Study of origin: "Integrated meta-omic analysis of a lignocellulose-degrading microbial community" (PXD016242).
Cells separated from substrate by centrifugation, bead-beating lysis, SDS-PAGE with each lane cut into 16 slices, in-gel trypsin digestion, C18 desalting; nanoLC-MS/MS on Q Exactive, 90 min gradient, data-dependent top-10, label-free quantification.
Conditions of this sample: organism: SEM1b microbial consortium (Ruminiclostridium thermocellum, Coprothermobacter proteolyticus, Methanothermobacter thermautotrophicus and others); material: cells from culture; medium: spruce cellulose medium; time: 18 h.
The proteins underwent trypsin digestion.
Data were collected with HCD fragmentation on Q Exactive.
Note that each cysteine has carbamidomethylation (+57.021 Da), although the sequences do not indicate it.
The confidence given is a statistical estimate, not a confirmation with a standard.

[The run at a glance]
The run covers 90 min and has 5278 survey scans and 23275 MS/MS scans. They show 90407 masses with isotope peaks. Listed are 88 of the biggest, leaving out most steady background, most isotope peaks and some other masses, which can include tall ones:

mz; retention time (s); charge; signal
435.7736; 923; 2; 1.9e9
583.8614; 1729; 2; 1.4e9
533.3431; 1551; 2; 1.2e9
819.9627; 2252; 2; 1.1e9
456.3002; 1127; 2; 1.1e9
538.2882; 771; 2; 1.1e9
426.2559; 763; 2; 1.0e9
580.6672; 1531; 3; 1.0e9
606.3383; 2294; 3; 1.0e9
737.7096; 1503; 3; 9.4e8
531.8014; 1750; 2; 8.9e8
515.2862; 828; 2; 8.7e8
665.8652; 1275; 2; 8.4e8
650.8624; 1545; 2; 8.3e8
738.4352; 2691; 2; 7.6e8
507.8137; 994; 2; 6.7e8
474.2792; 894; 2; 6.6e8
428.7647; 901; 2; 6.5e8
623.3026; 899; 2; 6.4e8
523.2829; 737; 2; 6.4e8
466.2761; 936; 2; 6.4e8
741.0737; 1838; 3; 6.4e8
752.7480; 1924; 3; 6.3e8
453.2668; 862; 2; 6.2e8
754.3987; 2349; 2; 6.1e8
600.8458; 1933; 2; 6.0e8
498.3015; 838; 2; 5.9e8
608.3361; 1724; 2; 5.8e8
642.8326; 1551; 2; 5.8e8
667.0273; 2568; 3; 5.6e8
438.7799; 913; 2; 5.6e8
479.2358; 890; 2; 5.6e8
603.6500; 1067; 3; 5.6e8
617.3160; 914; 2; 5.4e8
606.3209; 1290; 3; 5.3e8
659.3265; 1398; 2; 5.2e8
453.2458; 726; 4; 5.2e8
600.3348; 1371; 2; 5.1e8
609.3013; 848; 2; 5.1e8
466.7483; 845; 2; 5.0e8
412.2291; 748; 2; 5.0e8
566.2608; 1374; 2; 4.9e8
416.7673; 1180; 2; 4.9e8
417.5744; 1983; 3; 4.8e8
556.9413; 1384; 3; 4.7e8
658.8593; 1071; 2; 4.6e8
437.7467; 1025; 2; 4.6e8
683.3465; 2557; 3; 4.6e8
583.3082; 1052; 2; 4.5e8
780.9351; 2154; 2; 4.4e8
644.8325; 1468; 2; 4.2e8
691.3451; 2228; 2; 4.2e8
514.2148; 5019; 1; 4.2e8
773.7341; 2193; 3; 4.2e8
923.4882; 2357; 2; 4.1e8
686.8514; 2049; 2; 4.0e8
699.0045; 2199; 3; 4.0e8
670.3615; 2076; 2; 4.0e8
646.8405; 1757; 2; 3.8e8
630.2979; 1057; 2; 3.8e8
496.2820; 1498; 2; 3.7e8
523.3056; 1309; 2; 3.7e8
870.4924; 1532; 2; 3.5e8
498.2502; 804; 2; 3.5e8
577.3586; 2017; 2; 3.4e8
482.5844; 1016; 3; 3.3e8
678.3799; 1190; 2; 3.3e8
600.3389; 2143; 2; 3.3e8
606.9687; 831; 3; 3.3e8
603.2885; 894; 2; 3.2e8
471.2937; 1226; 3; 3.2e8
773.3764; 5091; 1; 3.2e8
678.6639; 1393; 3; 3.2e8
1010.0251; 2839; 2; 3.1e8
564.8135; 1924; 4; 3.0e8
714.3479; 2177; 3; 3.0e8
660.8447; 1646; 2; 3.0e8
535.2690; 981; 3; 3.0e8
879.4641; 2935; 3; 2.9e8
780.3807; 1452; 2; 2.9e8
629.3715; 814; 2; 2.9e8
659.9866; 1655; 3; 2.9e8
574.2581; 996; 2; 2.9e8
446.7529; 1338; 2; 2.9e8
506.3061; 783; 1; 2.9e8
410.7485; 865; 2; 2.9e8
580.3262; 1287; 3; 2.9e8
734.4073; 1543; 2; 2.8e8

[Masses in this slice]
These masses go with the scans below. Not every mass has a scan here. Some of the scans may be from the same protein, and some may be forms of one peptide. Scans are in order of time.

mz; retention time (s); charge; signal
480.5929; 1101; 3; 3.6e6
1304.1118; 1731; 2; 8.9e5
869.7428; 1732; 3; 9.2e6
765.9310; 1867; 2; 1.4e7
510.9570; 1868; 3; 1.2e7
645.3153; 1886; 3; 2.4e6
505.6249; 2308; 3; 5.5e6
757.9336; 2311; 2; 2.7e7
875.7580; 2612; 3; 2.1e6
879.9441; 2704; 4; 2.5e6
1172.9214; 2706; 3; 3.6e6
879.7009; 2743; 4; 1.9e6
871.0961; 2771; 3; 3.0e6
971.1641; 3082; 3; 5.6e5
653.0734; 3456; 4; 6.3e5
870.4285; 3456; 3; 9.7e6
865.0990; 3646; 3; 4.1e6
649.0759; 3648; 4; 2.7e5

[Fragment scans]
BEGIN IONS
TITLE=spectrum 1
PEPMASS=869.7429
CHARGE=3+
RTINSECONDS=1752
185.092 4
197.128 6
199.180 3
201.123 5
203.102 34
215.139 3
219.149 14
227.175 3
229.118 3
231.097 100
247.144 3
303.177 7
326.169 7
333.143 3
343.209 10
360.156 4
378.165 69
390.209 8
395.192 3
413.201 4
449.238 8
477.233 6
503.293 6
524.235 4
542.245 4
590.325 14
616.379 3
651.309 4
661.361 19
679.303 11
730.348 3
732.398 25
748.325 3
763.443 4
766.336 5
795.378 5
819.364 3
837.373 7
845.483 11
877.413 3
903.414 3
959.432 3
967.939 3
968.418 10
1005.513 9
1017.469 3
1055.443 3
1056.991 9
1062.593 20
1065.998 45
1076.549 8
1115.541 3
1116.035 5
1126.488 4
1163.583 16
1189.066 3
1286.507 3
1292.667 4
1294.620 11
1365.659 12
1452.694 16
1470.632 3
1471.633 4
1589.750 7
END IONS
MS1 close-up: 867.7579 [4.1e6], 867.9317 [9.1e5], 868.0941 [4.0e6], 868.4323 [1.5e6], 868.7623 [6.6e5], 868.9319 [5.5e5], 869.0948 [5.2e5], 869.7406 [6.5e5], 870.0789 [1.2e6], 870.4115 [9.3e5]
Fragment matches: {"197.128": "VP internal", "201.123": "SL internal", "203.102": "a(2)", "219.149": "FV-CO internal", "229.118": "VE internal", "231.097": "b(2)", "247.144": "FV internal", "303.177": "y(3)", "326.169": "PVE internal", "360.156": "b(3)-H2O", "378.165": "b(3)", "390.209": "y(4)", "413.201": "PVES internal", "449.238": "a(4)", "477.233": "b(4)", "503.293": "y(5)", "542.245": "PVESE internal", "590.325": "y(6)", "661.361": "y(7)", "679.303": "PVESEH internal", "732.398": "y(8)", "766.336": "b(14)²⁺", "795.378": "y(16)²⁺", "845.483": "y(9)", "903.414": "y(18)²⁺", "959.432": "y(19)-NH3²⁺", "967.939": "y(19)²⁺", "1005.513": "y(10)", "1017.469": "y(20)²⁺", "1056.991": "y(21)-H2O²⁺", "1065.998": "y(21)²⁺", "1076.549": "y(11)", "1115.541": "y(22)²⁺", "1116.035": "y(22)²⁺ iso1", "1163.583": "y(12)", "1189.066": "y(23)²⁺", "1294.620": "y(13)", "1365.659": "y(14)", "1452.694": "y(15)", "1589.750": "y(16)"}
Likeliest peptide: TEFVPVESEHSAMSACLAASLSGAR [99%]
From: Pyruvate synthase subunit PorA (Pyruvate oxidoreductasealpha chain) (POR) (Pyruvic-ferredoxin oxidoreductase subunit alpha) (COPRO5265_1197, B5Y9Q8, Coprothermobacter proteolyticus)

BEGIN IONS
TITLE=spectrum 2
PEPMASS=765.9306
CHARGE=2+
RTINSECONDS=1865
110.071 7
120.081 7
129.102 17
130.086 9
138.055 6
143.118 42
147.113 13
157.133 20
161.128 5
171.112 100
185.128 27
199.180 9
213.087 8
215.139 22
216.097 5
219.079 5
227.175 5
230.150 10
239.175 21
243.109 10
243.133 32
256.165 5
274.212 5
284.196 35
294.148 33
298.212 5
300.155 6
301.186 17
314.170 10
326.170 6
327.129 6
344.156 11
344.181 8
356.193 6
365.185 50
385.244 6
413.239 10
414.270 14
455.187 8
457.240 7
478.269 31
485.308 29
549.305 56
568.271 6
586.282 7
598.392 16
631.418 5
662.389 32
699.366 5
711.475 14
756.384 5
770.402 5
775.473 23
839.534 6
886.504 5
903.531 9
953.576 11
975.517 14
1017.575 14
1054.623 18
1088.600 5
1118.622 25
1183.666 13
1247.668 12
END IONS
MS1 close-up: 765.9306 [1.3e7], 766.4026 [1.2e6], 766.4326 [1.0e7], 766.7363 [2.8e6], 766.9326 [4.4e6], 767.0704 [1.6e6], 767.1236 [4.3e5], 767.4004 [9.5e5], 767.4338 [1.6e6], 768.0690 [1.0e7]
Fragment matches: {"129.102": "y(1)-H2O", "130.086": "y(1)-NH3", "143.118": "a(2)", "147.113": "y(1)", "157.133": "AL-CO internal", "171.112": "b(2)", "185.128": "AL internal", "199.180": "LI-CO internal", "215.139": "LE-CO internal", "216.097": "TN internal", "219.079": "AM(+15.99) internal", "227.175": "LI internal", "230.150": "y(2)-CH4SO", "243.109": "NQ internal", "243.133": "LE internal", "256.165": "ALA internal", "284.196": "b(3)", "294.148": "y(2)", "298.212": "LIA internal", "301.186": "y(3)-CH4SO", "314.170": "ALE internal", "326.170": "LET-H2O internal", "344.156": "TNQ internal", "344.181": "LET internal", "356.193": "NQL internal", "365.185": "y(3)", "385.244": "a(4)", "413.239": "b(4)", "414.270": "y(4)-CH4SO", "457.240": "TNQL internal", "478.269": "y(4)", "485.308": "y(5)-CH4SO", "549.305": "y(5)", "598.392": "y(6)-CH4SO", "662.389": "y(6)", "711.475": "y(7)-CH4SO", "756.384": "b(7)", "775.473": "y(7)", "839.534": "y(8)-CH4SO", "886.504": "y(8)-NH3", "903.531": "y(8)", "953.576": "y(9)-CH4SO", "1017.575": "y(9)", "1054.623": "y(10)-CH4SO", "1118.622": "y(10)", "1183.666": "y(11)-CH4SO", "1247.668": "y(11)"}
Likeliest peptide: VALETNQLIALAM(+15.99)K [99%]
From: Pyruvate synthase subunit PorA (Pyruvate oxidoreductasealpha chain) (POR) (Pyruvic-ferredoxin oxidoreductase subunit alpha) (COPRO5265_1197, B5Y9Q8, Coprothermobacter proteolyticus)

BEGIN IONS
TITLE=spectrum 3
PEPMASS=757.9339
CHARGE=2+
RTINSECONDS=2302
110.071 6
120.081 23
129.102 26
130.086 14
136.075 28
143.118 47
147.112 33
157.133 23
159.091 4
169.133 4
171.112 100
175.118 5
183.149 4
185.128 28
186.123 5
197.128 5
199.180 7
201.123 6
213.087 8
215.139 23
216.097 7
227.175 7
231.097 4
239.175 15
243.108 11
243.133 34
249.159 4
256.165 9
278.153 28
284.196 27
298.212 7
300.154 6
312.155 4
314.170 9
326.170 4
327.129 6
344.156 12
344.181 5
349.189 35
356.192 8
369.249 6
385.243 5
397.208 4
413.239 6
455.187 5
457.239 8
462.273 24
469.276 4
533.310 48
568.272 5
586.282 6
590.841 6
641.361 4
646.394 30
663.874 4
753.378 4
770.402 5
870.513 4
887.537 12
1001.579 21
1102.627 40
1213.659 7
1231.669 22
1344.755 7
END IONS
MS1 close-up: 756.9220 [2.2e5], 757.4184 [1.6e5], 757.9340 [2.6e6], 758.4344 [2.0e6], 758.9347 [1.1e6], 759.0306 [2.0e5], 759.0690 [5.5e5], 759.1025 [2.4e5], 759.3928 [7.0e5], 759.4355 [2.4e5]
Against scan 2, the neutral mass is about 15.99 Da lighter. Shared peaks include scan 2's b(2), b(3), b(4) and y(1). Shifted by that mass: scan 2's y(2) to 278.153, y(3) to 349.189, y(4) to 462.273, y(5) to 533.310, y(6) to 646.394.
Fragment matches: {"129.102": "y(1)-H2O", "130.086": "y(1)-NH3", "143.118": "a(2)", "147.112": "y(1)", "157.133": "AL-CO internal", "171.112": "b(2)", "185.128": "AL internal", "199.180": "LI-CO internal", "213.087": "ET-H2O internal", "215.139": "LE-CO internal", "216.097": "TN internal", "227.175": "LI internal", "231.097": "ET internal", "243.108": "NQ internal", "243.133": "LE internal", "256.165": "ALA internal", "278.153": "y(2)", "284.196": "b(3)", "298.212": "LIA internal", "314.170": "ALE internal", "326.170": "LET-H2O internal", "344.156": "TNQ internal", "344.181": "LET internal", "349.189": "y(3)", "356.192": "NQL internal", "369.249": "IALA internal", "385.243": "a(4)", "413.239": "b(4)", "457.239": "TNQL internal", "462.273": "y(4)", "469.276": "NQLI internal", "533.310": "y(5)", "646.394": "y(6)", "663.874": "y(12)-H2O²⁺", "870.513": "y(8)-NH3", "887.537": "y(8)", "1001.579": "y(9)", "1102.627": "y(10)", "1213.659": "y(11)-H2O", "1231.669": "y(11)", "1344.755": "y(12)"}
Likeliest peptide: VALETNQLIALAMK [99%]
From: Pyruvate synthase subunit PorA (Pyruvate oxidoreductasealpha chain) (POR) (Pyruvic-ferredoxin oxidoreductase subunit alpha) (COPRO5265_1197, B5Y9Q8, Coprothermobacter proteolyticus)

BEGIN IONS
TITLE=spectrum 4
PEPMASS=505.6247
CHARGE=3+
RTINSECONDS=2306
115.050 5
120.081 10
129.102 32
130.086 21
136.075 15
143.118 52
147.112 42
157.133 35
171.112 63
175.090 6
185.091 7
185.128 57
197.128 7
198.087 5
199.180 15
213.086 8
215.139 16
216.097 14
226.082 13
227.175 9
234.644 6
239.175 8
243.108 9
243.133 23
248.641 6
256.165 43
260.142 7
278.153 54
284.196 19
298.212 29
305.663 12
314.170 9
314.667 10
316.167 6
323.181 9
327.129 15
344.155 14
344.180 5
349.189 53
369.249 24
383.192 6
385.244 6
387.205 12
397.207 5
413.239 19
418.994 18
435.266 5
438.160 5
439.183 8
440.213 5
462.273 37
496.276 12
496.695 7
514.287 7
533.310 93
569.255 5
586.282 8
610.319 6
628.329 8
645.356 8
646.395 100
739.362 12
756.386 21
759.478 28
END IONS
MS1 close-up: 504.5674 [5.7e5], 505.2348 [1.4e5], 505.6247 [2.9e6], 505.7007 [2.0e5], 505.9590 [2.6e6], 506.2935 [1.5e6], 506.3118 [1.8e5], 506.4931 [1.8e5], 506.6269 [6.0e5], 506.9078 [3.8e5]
Same neutral mass as scan 3, in a different charge state and at about the same time. The peaks in common include that scan's b(3), b(4), y(1), y(2), y(3), y(4), y(5) and y(6).
Fragment matches: {"129.102": "y(1)-H2O", "130.086": "y(1)-NH3", "143.118": "a(2)", "147.112": "y(1)", "157.133": "AL-CO internal", "171.112": "b(2)", "185.128": "AL internal", "198.087": "TN-H2O internal", "199.180": "LI-CO internal", "215.139": "LE-CO internal", "216.097": "TN internal", "227.175": "LI internal", "243.108": "NQ internal", "243.133": "LE internal", "256.165": "ALA internal", "260.142": "y(2)-H2O", "278.153": "y(2)", "284.196": "b(3)", "298.212": "LIA internal", "314.170": "ALE internal", "316.167": "LAM internal", "344.155": "TNQ internal", "344.180": "LET internal", "349.189": "y(3)", "369.249": "IALA internal", "385.244": "a(4)", "387.205": "ALAM internal", "413.239": "b(4)", "462.273": "y(4)", "496.276": "b(5)-H2O", "514.287": "b(5)", "533.310": "y(5)", "610.319": "b(6)-H2O", "628.329": "b(6)", "646.395": "y(6)", "739.362": "b(7)-NH3", "756.386": "b(7)", "759.478": "y(7)"}
Likeliest peptide: VALETNQLIALAMK [99%]
From: Pyruvate synthase subunit PorA (Pyruvate oxidoreductasealpha chain) (POR) (Pyruvic-ferredoxin oxidoreductase subunit alpha) (COPRO5265_1197, B5Y9Q8, Coprothermobacter proteolyticus)

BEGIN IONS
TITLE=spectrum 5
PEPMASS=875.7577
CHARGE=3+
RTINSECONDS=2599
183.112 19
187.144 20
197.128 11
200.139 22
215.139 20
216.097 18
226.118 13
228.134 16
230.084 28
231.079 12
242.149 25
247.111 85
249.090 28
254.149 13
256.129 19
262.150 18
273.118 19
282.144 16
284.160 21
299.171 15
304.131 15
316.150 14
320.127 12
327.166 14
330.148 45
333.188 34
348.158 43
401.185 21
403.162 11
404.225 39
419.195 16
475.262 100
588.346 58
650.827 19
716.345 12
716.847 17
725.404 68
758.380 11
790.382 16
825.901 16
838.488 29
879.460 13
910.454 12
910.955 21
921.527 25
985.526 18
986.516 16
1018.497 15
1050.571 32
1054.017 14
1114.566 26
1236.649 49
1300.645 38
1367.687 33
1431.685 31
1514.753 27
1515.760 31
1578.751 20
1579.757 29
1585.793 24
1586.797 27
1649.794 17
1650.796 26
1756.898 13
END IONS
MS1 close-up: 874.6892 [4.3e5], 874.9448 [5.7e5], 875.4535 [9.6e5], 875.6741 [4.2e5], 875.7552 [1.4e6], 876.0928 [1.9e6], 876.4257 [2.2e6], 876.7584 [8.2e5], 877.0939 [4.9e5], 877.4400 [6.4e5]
Fragment matches: {"183.112": "b(2)-CH4SO", "216.097": "SQ internal", "231.079": "M(+15.99)T-H2O internal", "242.149": "GLA internal", "247.111": "b(2)", "249.090": "M(+15.99)T internal", "262.150": "y(2)", "273.118": "SQG internal", "284.160": "b(3)-CH4SO", "299.171": "QGL internal", "320.127": "M(+15.99)TA internal", "330.148": "b(3)-H2O", "333.188": "y(3)", "348.158": "b(3)", "401.185": "b(4)-H2O", "404.225": "y(4)", "419.195": "b(4)", "475.262": "y(5)", "588.346": "y(6)", "650.827": "y(11)²⁺", "716.345": "y(12)²⁺", "716.847": "y(12)²⁺ iso1", "725.404": "y(7)", "838.488": "y(8)", "910.454": "y(16)²⁺", "910.955": "y(16)²⁺ iso1", "921.527": "y(9)-CH4SO", "985.526": "y(9)", "1050.571": "y(10)-CH4SO", "1114.566": "y(10)", "1236.649": "y(11)-CH4SO", "1300.645": "y(11)", "1367.687": "y(12)-CH4SO", "1431.685": "y(12)", "1514.753": "y(13)-CH4SO", "1515.760": "y(13)-CH4SO iso1", "1578.751": "y(13)", "1579.757": "y(13) iso1", "1585.793": "y(14)-CH4SO", "1586.797": "y(14)-CH4SO iso1", "1649.794": "y(14)", "1650.796": "y(14) iso1"}
Likeliest peptide: VM(+15.99)TATASQGLAFMWEM(+15.99)LHIAAASR [99%]
From: Pyruvate synthase subunit PorA (Pyruvate oxidoreductasealpha chain) (POR) (Pyruvic-ferredoxin oxidoreductase subunit alpha) (COPRO5265_1197, B5Y9Q8, Coprothermobacter proteolyticus)

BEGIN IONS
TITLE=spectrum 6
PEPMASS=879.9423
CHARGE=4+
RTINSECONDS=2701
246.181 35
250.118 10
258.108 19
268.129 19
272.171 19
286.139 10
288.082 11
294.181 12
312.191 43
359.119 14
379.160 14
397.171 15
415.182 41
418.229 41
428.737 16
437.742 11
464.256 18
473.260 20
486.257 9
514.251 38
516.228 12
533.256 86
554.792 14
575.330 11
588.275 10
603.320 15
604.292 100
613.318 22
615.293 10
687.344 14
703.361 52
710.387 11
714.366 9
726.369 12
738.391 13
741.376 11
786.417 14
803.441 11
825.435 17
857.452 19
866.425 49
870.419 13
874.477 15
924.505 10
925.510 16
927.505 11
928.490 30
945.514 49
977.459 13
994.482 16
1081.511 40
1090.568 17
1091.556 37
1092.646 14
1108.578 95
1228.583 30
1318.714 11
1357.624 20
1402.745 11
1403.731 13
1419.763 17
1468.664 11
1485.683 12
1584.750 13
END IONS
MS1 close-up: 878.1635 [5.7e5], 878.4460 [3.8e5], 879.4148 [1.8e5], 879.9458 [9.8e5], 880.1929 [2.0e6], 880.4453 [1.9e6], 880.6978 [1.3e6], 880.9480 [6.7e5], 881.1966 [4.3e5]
Fragment matches: {"246.181": "y(2)", "258.108": "QE internal", "268.129": "TPS-H2O internal", "286.139": "TPS internal", "288.082": "N(+0.98)GD internal", "294.181": "PIT-H2O internal", "312.191": "PIT internal", "359.119": "AN(+0.98)GD internal", "379.160": "SQY internal", "415.182": "PSTE internal", "418.229": "y(4)", "428.737": "b(8)-H2O²⁺", "437.742": "b(8)²⁺", "464.256": "b(9)-H2O²⁺", "473.260": "b(9)²⁺", "514.251": "PSTEV internal", "516.228": "y(5)-NH3", "533.256": "y(5)", "554.792": "b(10)²⁺", "575.330": "PHVVAA internal", "588.275": "b(5)-NH3", "603.320": "b(11)²⁺", "604.292": "y(6)", "613.318": "PSTEVV internal", "687.344": "b(6)-NH3", "703.361": "y(7)", "710.387": "b(13)²⁺", "786.417": "b(7)-NH3", "803.441": "b(7)", "857.452": "b(8)-NH3", "866.425": "y(8)", "874.477": "b(8)", "927.505": "b(9)-H2O", "928.490": "b(9)-NH3", "945.514": "b(9)", "977.459": "y(9)-NH3", "994.482": "y(9)", "1081.511": "y(10)", "1090.568": "b(10)-H2O", "1091.556": "b(10)-NH3", "1108.578": "b(10)", "1228.583": "y(11)", "1318.714": "b(12)", "1357.624": "y(12)", "1402.745": "b(13)-NH3", "1419.763": "b(13)", "1468.664": "y(13)-NH3", "1485.683": "y(13)", "1584.750": "y(14)"}
Likeliest peptide: QIEPHVVAAYPITPSTEVVQEFSQYVAN(+0.98)GDVK [98%]
From: Pyruvate synthase subunit PorA (Pyruvate oxidoreductasealpha chain) (POR) (Pyruvic-ferredoxin oxidoreductase subunit alpha) (COPRO5265_1197, B5Y9Q8, Coprothermobacter proteolyticus)

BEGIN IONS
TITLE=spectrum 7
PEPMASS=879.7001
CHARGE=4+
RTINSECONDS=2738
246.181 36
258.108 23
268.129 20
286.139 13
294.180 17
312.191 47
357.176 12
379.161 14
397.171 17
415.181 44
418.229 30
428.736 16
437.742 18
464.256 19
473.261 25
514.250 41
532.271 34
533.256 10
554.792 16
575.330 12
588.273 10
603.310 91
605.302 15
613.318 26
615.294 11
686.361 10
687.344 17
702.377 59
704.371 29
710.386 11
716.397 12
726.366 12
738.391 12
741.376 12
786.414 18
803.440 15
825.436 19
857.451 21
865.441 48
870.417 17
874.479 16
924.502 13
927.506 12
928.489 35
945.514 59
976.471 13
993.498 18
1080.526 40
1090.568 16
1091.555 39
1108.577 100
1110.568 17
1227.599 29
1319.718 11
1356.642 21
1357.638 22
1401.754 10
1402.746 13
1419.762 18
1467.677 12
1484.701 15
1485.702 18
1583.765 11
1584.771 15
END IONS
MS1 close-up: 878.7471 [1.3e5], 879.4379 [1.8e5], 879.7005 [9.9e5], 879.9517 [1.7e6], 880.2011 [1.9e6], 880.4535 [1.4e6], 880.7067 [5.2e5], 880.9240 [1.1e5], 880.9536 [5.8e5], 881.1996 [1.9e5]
Relative to scan 6, the neutral mass is about 0.97 Da lighter. The peaks in common include scan 6's b(9), b(9)²⁺, b(10), b(10)²⁺, b(13), b(13)²⁺, y(2) and y(4). Moved by the same mass: scan 6's y(6) to 603.310, y(7) to 702.377, y(8) to 865.441, y(9) to 993.498, y(10) to 1080.526.
Fragment matches: {"246.181": "y(2)", "258.108": "QE internal", "268.129": "TPS-H2O internal", "286.139": "TPS internal", "294.180": "PIT-H2O internal", "312.191": "PIT internal", "357.176": "VQE internal", "379.161": "SQY internal", "415.181": "PSTE internal", "418.229": "y(4)", "428.736": "b(8)-H2O²⁺", "437.742": "b(8)²⁺", "464.256": "b(9)-H2O²⁺", "473.261": "b(9)²⁺", "514.250": "PSTEV internal", "532.271": "y(5)", "554.792": "b(10)²⁺", "575.330": "PHVVAA internal", "588.273": "b(5)-NH3", "603.310": "y(6)", "605.302": "b(5)", "613.318": "PSTEVV internal", "686.361": "b(6)-H2O", "687.344": "b(6)-NH3", "702.377": "y(7)", "704.371": "b(6)", "710.386": "b(13)²⁺", "786.414": "b(7)-NH3", "803.440": "b(7)", "857.451": "b(8)-NH3", "865.441": "y(8)", "874.479": "b(8)", "927.506": "b(9)-H2O", "928.489": "b(9)-NH3", "945.514": "b(9)", "976.471": "y(9)-NH3", "993.498": "y(9)", "1080.526": "y(10)", "1090.568": "b(10)-H2O", "1091.555": "b(10)-NH3", "1108.577": "b(10)", "1227.599": "y(11)", "1356.642": "y(12)", "1357.638": "y(12) iso1", "1401.754": "b(13)-H2O", "1402.746": "b(13)-NH3", "1419.762": "b(13)", "1467.677": "y(13)-NH3", "1484.701": "y(13)", "1485.702": "y(13) iso1", "1583.765": "y(14)", "1584.771": "y(14) iso1"}
Likeliest peptide: QIEPHVVAAYPITPSTEVVQEFSQYVANGDVK [99%]
From: Pyruvate synthase subunit PorA (Pyruvate oxidoreductasealpha chain) (POR) (Pyruvic-ferredoxin oxidoreductase subunit alpha) (COPRO5265_1197, B5Y9Q8, Coprothermobacter proteolyticus)

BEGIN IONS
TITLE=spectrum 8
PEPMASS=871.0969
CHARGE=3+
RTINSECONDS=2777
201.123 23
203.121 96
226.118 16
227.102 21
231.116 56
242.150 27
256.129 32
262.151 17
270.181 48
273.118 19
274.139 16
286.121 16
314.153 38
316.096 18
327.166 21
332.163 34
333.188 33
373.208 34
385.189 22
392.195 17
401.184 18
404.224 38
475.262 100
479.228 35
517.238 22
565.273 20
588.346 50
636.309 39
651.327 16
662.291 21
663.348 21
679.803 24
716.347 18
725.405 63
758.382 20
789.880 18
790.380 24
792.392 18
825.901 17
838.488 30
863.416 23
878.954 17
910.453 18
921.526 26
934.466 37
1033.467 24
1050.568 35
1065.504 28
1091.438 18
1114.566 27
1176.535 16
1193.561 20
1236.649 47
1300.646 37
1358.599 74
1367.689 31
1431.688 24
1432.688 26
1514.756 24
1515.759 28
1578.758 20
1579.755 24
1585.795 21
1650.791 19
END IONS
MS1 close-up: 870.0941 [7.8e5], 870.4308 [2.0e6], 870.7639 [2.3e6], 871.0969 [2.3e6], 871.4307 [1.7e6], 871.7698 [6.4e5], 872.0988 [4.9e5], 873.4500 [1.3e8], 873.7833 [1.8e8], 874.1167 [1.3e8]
Fragment matches: {"203.121": "a(2)", "231.116": "b(2)", "242.150": "GLA internal", "256.129": "TAT-H2O internal", "262.151": "y(2)", "273.118": "SQG internal", "274.139": "TAT internal", "314.153": "b(3)-H2O", "332.163": "b(3)", "333.188": "y(3)", "385.189": "b(4)-H2O", "404.224": "y(4)", "475.262": "y(5)", "588.346": "y(6)", "716.347": "y(12)²⁺", "725.405": "y(7)", "789.880": "y(13)²⁺", "790.380": "b(8)", "838.488": "y(8)", "910.453": "y(16)²⁺", "921.526": "y(9)-CH4SO", "1050.568": "y(10)-CH4SO", "1114.566": "y(10)", "1236.649": "y(11)-CH4SO", "1300.646": "y(11)", "1367.689": "y(12)-CH4SO", "1431.688": "y(12)", "1432.688": "y(12) iso1", "1514.756": "y(13)-CH4SO", "1515.759": "y(13)-CH4SO iso1", "1578.758": "y(13)", "1579.755": "y(13) iso1", "1585.795": "y(14)-CH4SO"}
Likeliest peptide: VMTATASQGLAFMWEM(+15.99)LHIAAASR picked at isotope +2 [98%]
From: Pyruvate synthase subunit PorA (Pyruvate oxidoreductasealpha chain) (POR) (Pyruvic-ferredoxin oxidoreductase subunit alpha) (COPRO5265_1197, B5Y9Q8, Coprothermobacter proteolyticus)

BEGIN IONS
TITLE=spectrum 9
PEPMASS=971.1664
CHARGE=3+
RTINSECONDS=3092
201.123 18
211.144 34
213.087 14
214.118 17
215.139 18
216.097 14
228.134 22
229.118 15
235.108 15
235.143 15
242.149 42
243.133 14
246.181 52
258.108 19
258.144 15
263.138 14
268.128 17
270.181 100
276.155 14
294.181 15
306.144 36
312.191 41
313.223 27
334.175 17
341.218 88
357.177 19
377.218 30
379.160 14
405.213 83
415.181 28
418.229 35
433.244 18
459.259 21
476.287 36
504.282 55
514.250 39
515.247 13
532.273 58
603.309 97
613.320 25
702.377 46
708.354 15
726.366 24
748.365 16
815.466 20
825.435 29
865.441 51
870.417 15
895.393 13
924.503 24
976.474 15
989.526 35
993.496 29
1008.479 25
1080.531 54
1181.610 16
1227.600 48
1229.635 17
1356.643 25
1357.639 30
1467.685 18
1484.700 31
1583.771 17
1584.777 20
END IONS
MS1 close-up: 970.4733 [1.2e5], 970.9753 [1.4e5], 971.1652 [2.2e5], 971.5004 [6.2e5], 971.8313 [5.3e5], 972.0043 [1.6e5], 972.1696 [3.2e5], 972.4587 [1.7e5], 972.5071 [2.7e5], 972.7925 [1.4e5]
Compared with scan 7, the neutral mass is about 604.29 Da lighter. Shared peaks include that scan's y(7), y(8), y(9), y(10), y(11), y(12), y(13) and y(14). Shifted by that mass: that scan's b(8) to 270.181 (b(3) here), b(9) to 341.218 (b(4) here), b(10) to 504.282 (b(5) here), b(13) to 815.466 (b(8) here).
Fragment matches: {"201.123": "EV-CO internal", "211.144": "PI internal", "215.139": "IT internal", "216.097": "SQ internal", "228.134": "VQ internal", "229.118": "EV internal", "235.108": "AY internal", "235.143": "YV-CO internal", "242.149": "VAA internal", "246.181": "y(2)", "258.108": "QE internal", "263.138": "YV internal", "270.181": "b(3)", "294.181": "PIT-H2O internal", "306.144": "AAY internal", "312.191": "PIT internal", "313.223": "a(4)", "334.175": "YVA internal", "341.218": "b(4)", "357.177": "VQE internal", "379.160": "SQY internal", "405.213": "VAAY internal", "415.181": "PSTE internal", "418.229": "y(4)", "476.287": "a(5)", "504.282": "b(5)", "514.250": "PSTEV internal", "515.247": "y(5)-NH3", "532.273": "y(5)", "603.309": "y(6)", "613.320": "PSTEVV internal", "702.377": "y(7)", "815.466": "b(8)", "865.441": "y(8)", "976.474": "y(9)-NH3", "993.496": "y(9)", "1080.531": "y(10)", "1227.600": "y(11)", "1229.635": "b(12)", "1356.643": "y(12)", "1357.639": "y(12) iso1", "1467.685": "y(13)-NH3", "1484.700": "y(13)", "1583.771": "y(14)", "1584.777": "y(14) iso1"}
Likeliest peptide: VVAAYPITPSTEVVQEFSQYVANGDVK [99%]
From: Pyruvate synthase subunit PorA (Pyruvate oxidoreductasealpha chain) (POR) (Pyruvic-ferredoxin oxidoreductase subunit alpha) (COPRO5265_1197, B5Y9Q8, Coprothermobacter proteolyticus)

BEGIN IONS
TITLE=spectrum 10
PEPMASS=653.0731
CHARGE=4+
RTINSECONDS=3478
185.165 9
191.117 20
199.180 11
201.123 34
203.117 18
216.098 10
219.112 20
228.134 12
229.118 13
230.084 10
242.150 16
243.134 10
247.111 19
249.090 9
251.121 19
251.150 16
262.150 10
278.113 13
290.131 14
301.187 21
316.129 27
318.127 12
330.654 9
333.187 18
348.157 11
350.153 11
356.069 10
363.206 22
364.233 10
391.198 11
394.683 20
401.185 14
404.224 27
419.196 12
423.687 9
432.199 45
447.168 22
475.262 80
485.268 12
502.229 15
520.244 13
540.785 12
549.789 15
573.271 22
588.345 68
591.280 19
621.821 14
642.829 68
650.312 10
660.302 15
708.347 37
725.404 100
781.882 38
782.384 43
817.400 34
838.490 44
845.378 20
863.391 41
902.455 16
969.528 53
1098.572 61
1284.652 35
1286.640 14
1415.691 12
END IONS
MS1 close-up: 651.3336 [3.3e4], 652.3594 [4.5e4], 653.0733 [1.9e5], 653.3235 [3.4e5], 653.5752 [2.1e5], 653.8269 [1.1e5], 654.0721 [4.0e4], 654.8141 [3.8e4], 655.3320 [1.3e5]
Against scan 5, the neutral mass is about 15.99 Da lighter. The peaks in common include scan 5's b(4), y(2), y(3), y(4), y(5), y(6), y(7) and y(8). Moved by the same mass, divided by the ion's charge: that scan's y(9) to 969.528, y(10) to 1098.572, y(11) to 1284.652, y(11)²⁺ to 642.829, y(12) to 1415.691.
Fragment matches: {"191.117": "AF-CO internal", "216.098": "SQ internal", "219.112": "AF internal", "242.150": "GLA internal", "247.111": "b(2)", "249.090": "M(+15.99)T internal", "251.150": "LH internal", "262.150": "y(2)", "290.131": "MW-CO internal", "316.129": "WE internal", "318.127": "MW internal", "333.187": "y(3)", "348.157": "b(3)", "350.153": "AFM internal", "363.206": "y(7)²⁺", "364.233": "LHI internal", "391.198": "a(4)", "401.185": "b(4)-H2O", "404.224": "y(4)", "419.196": "b(4)", "447.168": "MWE internal", "475.262": "y(5)", "485.268": "y(9)²⁺", "502.229": "b(5)-H2O", "520.244": "b(5)", "540.785": "y(10)-H2O²⁺", "549.789": "y(10)²⁺", "573.271": "b(6)-H2O", "588.345": "y(6)", "591.280": "b(6)", "642.829": "y(11)²⁺", "660.302": "b(7)-H2O", "708.347": "y(12)²⁺", "725.404": "y(7)", "781.882": "y(13)²⁺", "782.384": "y(13)²⁺ iso1", "817.400": "y(14)²⁺", "838.490": "y(8)", "845.378": "b(9)-H2O", "863.391": "b(9)", "902.455": "y(16)²⁺", "969.528": "y(9)", "1098.572": "y(10)", "1284.652": "y(11)", "1415.691": "y(12)"}
Likeliest peptide: VM(+15.99)TATASQGLAFMWEMLHIAAASR [99%]
From: Pyruvate synthase subunit PorA (Pyruvate oxidoreductasealpha chain) (POR) (Pyruvic-ferredoxin oxidoreductase subunit alpha) (COPRO5265_1197, B5Y9Q8, Coprothermobacter proteolyticus)

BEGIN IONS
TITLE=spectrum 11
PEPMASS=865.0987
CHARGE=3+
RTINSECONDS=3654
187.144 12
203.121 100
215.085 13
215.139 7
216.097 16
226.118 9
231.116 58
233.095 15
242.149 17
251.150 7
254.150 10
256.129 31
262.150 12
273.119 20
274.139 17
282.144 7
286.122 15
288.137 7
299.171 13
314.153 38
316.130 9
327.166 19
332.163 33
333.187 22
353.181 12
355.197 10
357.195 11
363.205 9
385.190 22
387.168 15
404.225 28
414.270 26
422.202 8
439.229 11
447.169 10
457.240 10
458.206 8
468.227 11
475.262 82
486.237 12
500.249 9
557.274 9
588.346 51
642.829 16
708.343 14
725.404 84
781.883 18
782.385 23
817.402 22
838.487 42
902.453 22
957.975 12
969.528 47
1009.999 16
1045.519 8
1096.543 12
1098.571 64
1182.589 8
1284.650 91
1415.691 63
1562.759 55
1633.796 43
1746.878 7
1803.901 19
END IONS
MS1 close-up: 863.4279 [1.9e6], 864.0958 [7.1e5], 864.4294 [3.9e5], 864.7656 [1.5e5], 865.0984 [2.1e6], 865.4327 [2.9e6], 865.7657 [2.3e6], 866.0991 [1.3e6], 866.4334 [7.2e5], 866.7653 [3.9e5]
Relative to scan 10, the neutral mass is about 15.99 Da lighter. Shared peaks include that scan's y(10), y(11), y(11)²⁺, y(12), y(12)²⁺, y(13)²⁺, y(14)²⁺ and y(16)²⁺. Shifted by that mass: that scan's b(2) to 231.116, b(3) to 332.163.
Fragment matches: {"203.121": "a(2)", "215.085": "MT-H2O internal", "216.097": "SQ internal", "231.116": "b(2)", "233.095": "MT internal", "242.149": "GLA internal", "251.150": "LH internal", "256.129": "TAT-H2O internal", "262.150": "y(2)", "273.119": "SQG internal", "274.139": "TAT internal", "299.171": "QGL internal", "314.153": "b(3)-H2O", "316.130": "WE internal", "332.163": "b(3)", "333.187": "y(3)", "363.205": "y(7)²⁺", "385.190": "b(4)-H2O", "404.225": "y(4)", "447.169": "MWE internal", "475.262": "y(5)", "486.237": "b(5)-H2O", "557.274": "b(6)-H2O", "588.346": "y(6)", "642.829": "y(11)²⁺", "708.343": "y(12)²⁺", "725.404": "y(7)", "781.883": "y(13)²⁺", "782.385": "y(13)²⁺ iso1", "817.402": "y(14)²⁺", "838.487": "y(8)", "902.453": "y(16)²⁺", "957.975": "y(17)-NH3²⁺", "969.528": "y(9)", "1009.999": "y(18)²⁺", "1045.519": "y(19)²⁺", "1098.571": "y(10)", "1284.650": "y(11)", "1415.691": "y(12)", "1562.759": "y(13)", "1633.796": "y(14)", "1746.878": "y(15)", "1803.901": "y(16)"}
Likeliest peptide: VMTATASQGLAFMWEMLHIAAASR [99%]
From: Pyruvate synthase subunit PorA (Pyruvate oxidoreductasealpha chain) (POR) (Pyruvic-ferredoxin oxidoreductase subunit alpha) (COPRO5265_1197, B5Y9Q8, Coprothermobacter proteolyticus)

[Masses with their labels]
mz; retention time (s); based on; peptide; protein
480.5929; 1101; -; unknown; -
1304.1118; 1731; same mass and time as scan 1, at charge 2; TEFVPVESEHSAMSACLAASLSGAR; Pyruvate synthase subunit PorA (Pyruvate oxidoreductasealpha chain) (POR) (Pyruvic-ferredoxin oxidoreductase subunit alpha) (B5Y9Q8)
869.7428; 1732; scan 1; TEFVPVESEHSAMSACLAASLSGAR; Pyruvate synthase subunit PorA (Pyruvate oxidoreductasealpha chain) (POR) (Pyruvic-ferredoxin oxidoreductase subunit alpha) (B5Y9Q8)
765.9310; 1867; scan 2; VALETNQLIALAM(+15.99)K; Pyruvate synthase subunit PorA (Pyruvate oxidoreductasealpha chain) (POR) (Pyruvic-ferredoxin oxidoreductase subunit alpha) (B5Y9Q8)
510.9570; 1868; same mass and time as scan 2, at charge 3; VALETNQLIALAM(+15.99)K; Pyruvate synthase subunit PorA (Pyruvate oxidoreductasealpha chain) (POR) (Pyruvic-ferredoxin oxidoreductase subunit alpha) (B5Y9Q8)
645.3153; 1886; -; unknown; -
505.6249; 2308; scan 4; VALETNQLIALAMK; Pyruvate synthase subunit PorA (Pyruvate oxidoreductasealpha chain) (POR) (Pyruvic-ferredoxin oxidoreductase subunit alpha) (B5Y9Q8)
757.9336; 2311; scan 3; VALETNQLIALAMK; Pyruvate synthase subunit PorA (Pyruvate oxidoreductasealpha chain) (POR) (Pyruvic-ferredoxin oxidoreductase subunit alpha) (B5Y9Q8)
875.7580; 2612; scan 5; VM(+15.99)TATASQGLAFMWEM(+15.99)LHIAAASR; Pyruvate synthase subunit PorA (Pyruvate oxidoreductasealpha chain) (POR) (Pyruvic-ferredoxin oxidoreductase subunit alpha) (B5Y9Q8)
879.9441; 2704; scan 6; QIEPHVVAAYPITPSTEVVQEFSQYVAN(+0.98)GDVK; Pyruvate synthase subunit PorA (Pyruvate oxidoreductasealpha chain) (POR) (Pyruvic-ferredoxin oxidoreductase subunit alpha) (B5Y9Q8)
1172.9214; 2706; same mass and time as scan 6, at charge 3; QIEPHVVAAYPITPSTEVVQEFSQYVAN(+0.98)GDVK; Pyruvate synthase subunit PorA (Pyruvate oxidoreductasealpha chain) (POR) (Pyruvic-ferredoxin oxidoreductase subunit alpha) (B5Y9Q8)
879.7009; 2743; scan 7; QIEPHVVAAYPITPSTEVVQEFSQYVANGDVK; Pyruvate synthase subunit PorA (Pyruvate oxidoreductasealpha chain) (POR) (Pyruvic-ferredoxin oxidoreductase subunit alpha) (B5Y9Q8)
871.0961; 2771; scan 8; VMTATASQGLAFMWEM(+15.99)LHIAAASR picked at isotope +2; Pyruvate synthase subunit PorA (Pyruvate oxidoreductasealpha chain) (POR) (Pyruvic-ferredoxin oxidoreductase subunit alpha) (B5Y9Q8)
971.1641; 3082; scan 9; VVAAYPITPSTEVVQEFSQYVANGDVK; Pyruvate synthase subunit PorA (Pyruvate oxidoreductasealpha chain) (POR) (Pyruvic-ferredoxin oxidoreductase subunit alpha) (B5Y9Q8)
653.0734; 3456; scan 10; VM(+15.99)TATASQGLAFMWEMLHIAAASR; Pyruvate synthase subunit PorA (Pyruvate oxidoreductasealpha chain) (POR) (Pyruvic-ferredoxin oxidoreductase subunit alpha) (B5Y9Q8)
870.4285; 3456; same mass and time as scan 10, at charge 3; VM(+15.99)TATASQGLAFMWEMLHIAAASR; Pyruvate synthase subunit PorA (Pyruvate oxidoreductasealpha chain) (POR) (Pyruvic-ferredoxin oxidoreductase subunit alpha) (B5Y9Q8)
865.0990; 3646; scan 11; VMTATASQGLAFMWEMLHIAAASR; Pyruvate synthase subunit PorA (Pyruvate oxidoreductasealpha chain) (POR) (Pyruvic-ferredoxin oxidoreductase subunit alpha) (B5Y9Q8)
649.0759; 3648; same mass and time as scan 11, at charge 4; VMTATASQGLAFMWEMLHIAAASR; Pyruvate synthase subunit PorA (Pyruvate oxidoreductasealpha chain) (POR) (Pyruvic-ferredoxin oxidoreductase subunit alpha) (B5Y9Q8)

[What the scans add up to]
- Scans 1, 2, 3, 4, 5, 6, 7, 8, 9, 10 and 11: 5 peptides of Pyruvate synthase subunit PorA (Pyruvate oxidoreductasealpha chain) (POR) (Pyruvic-ferredoxin oxidoreductase subunit alpha) (COPRO5265_1197, B5Y9Q8, Coprothermobacter proteolyticus). These scans cover residues 3-97 of its 392 residues.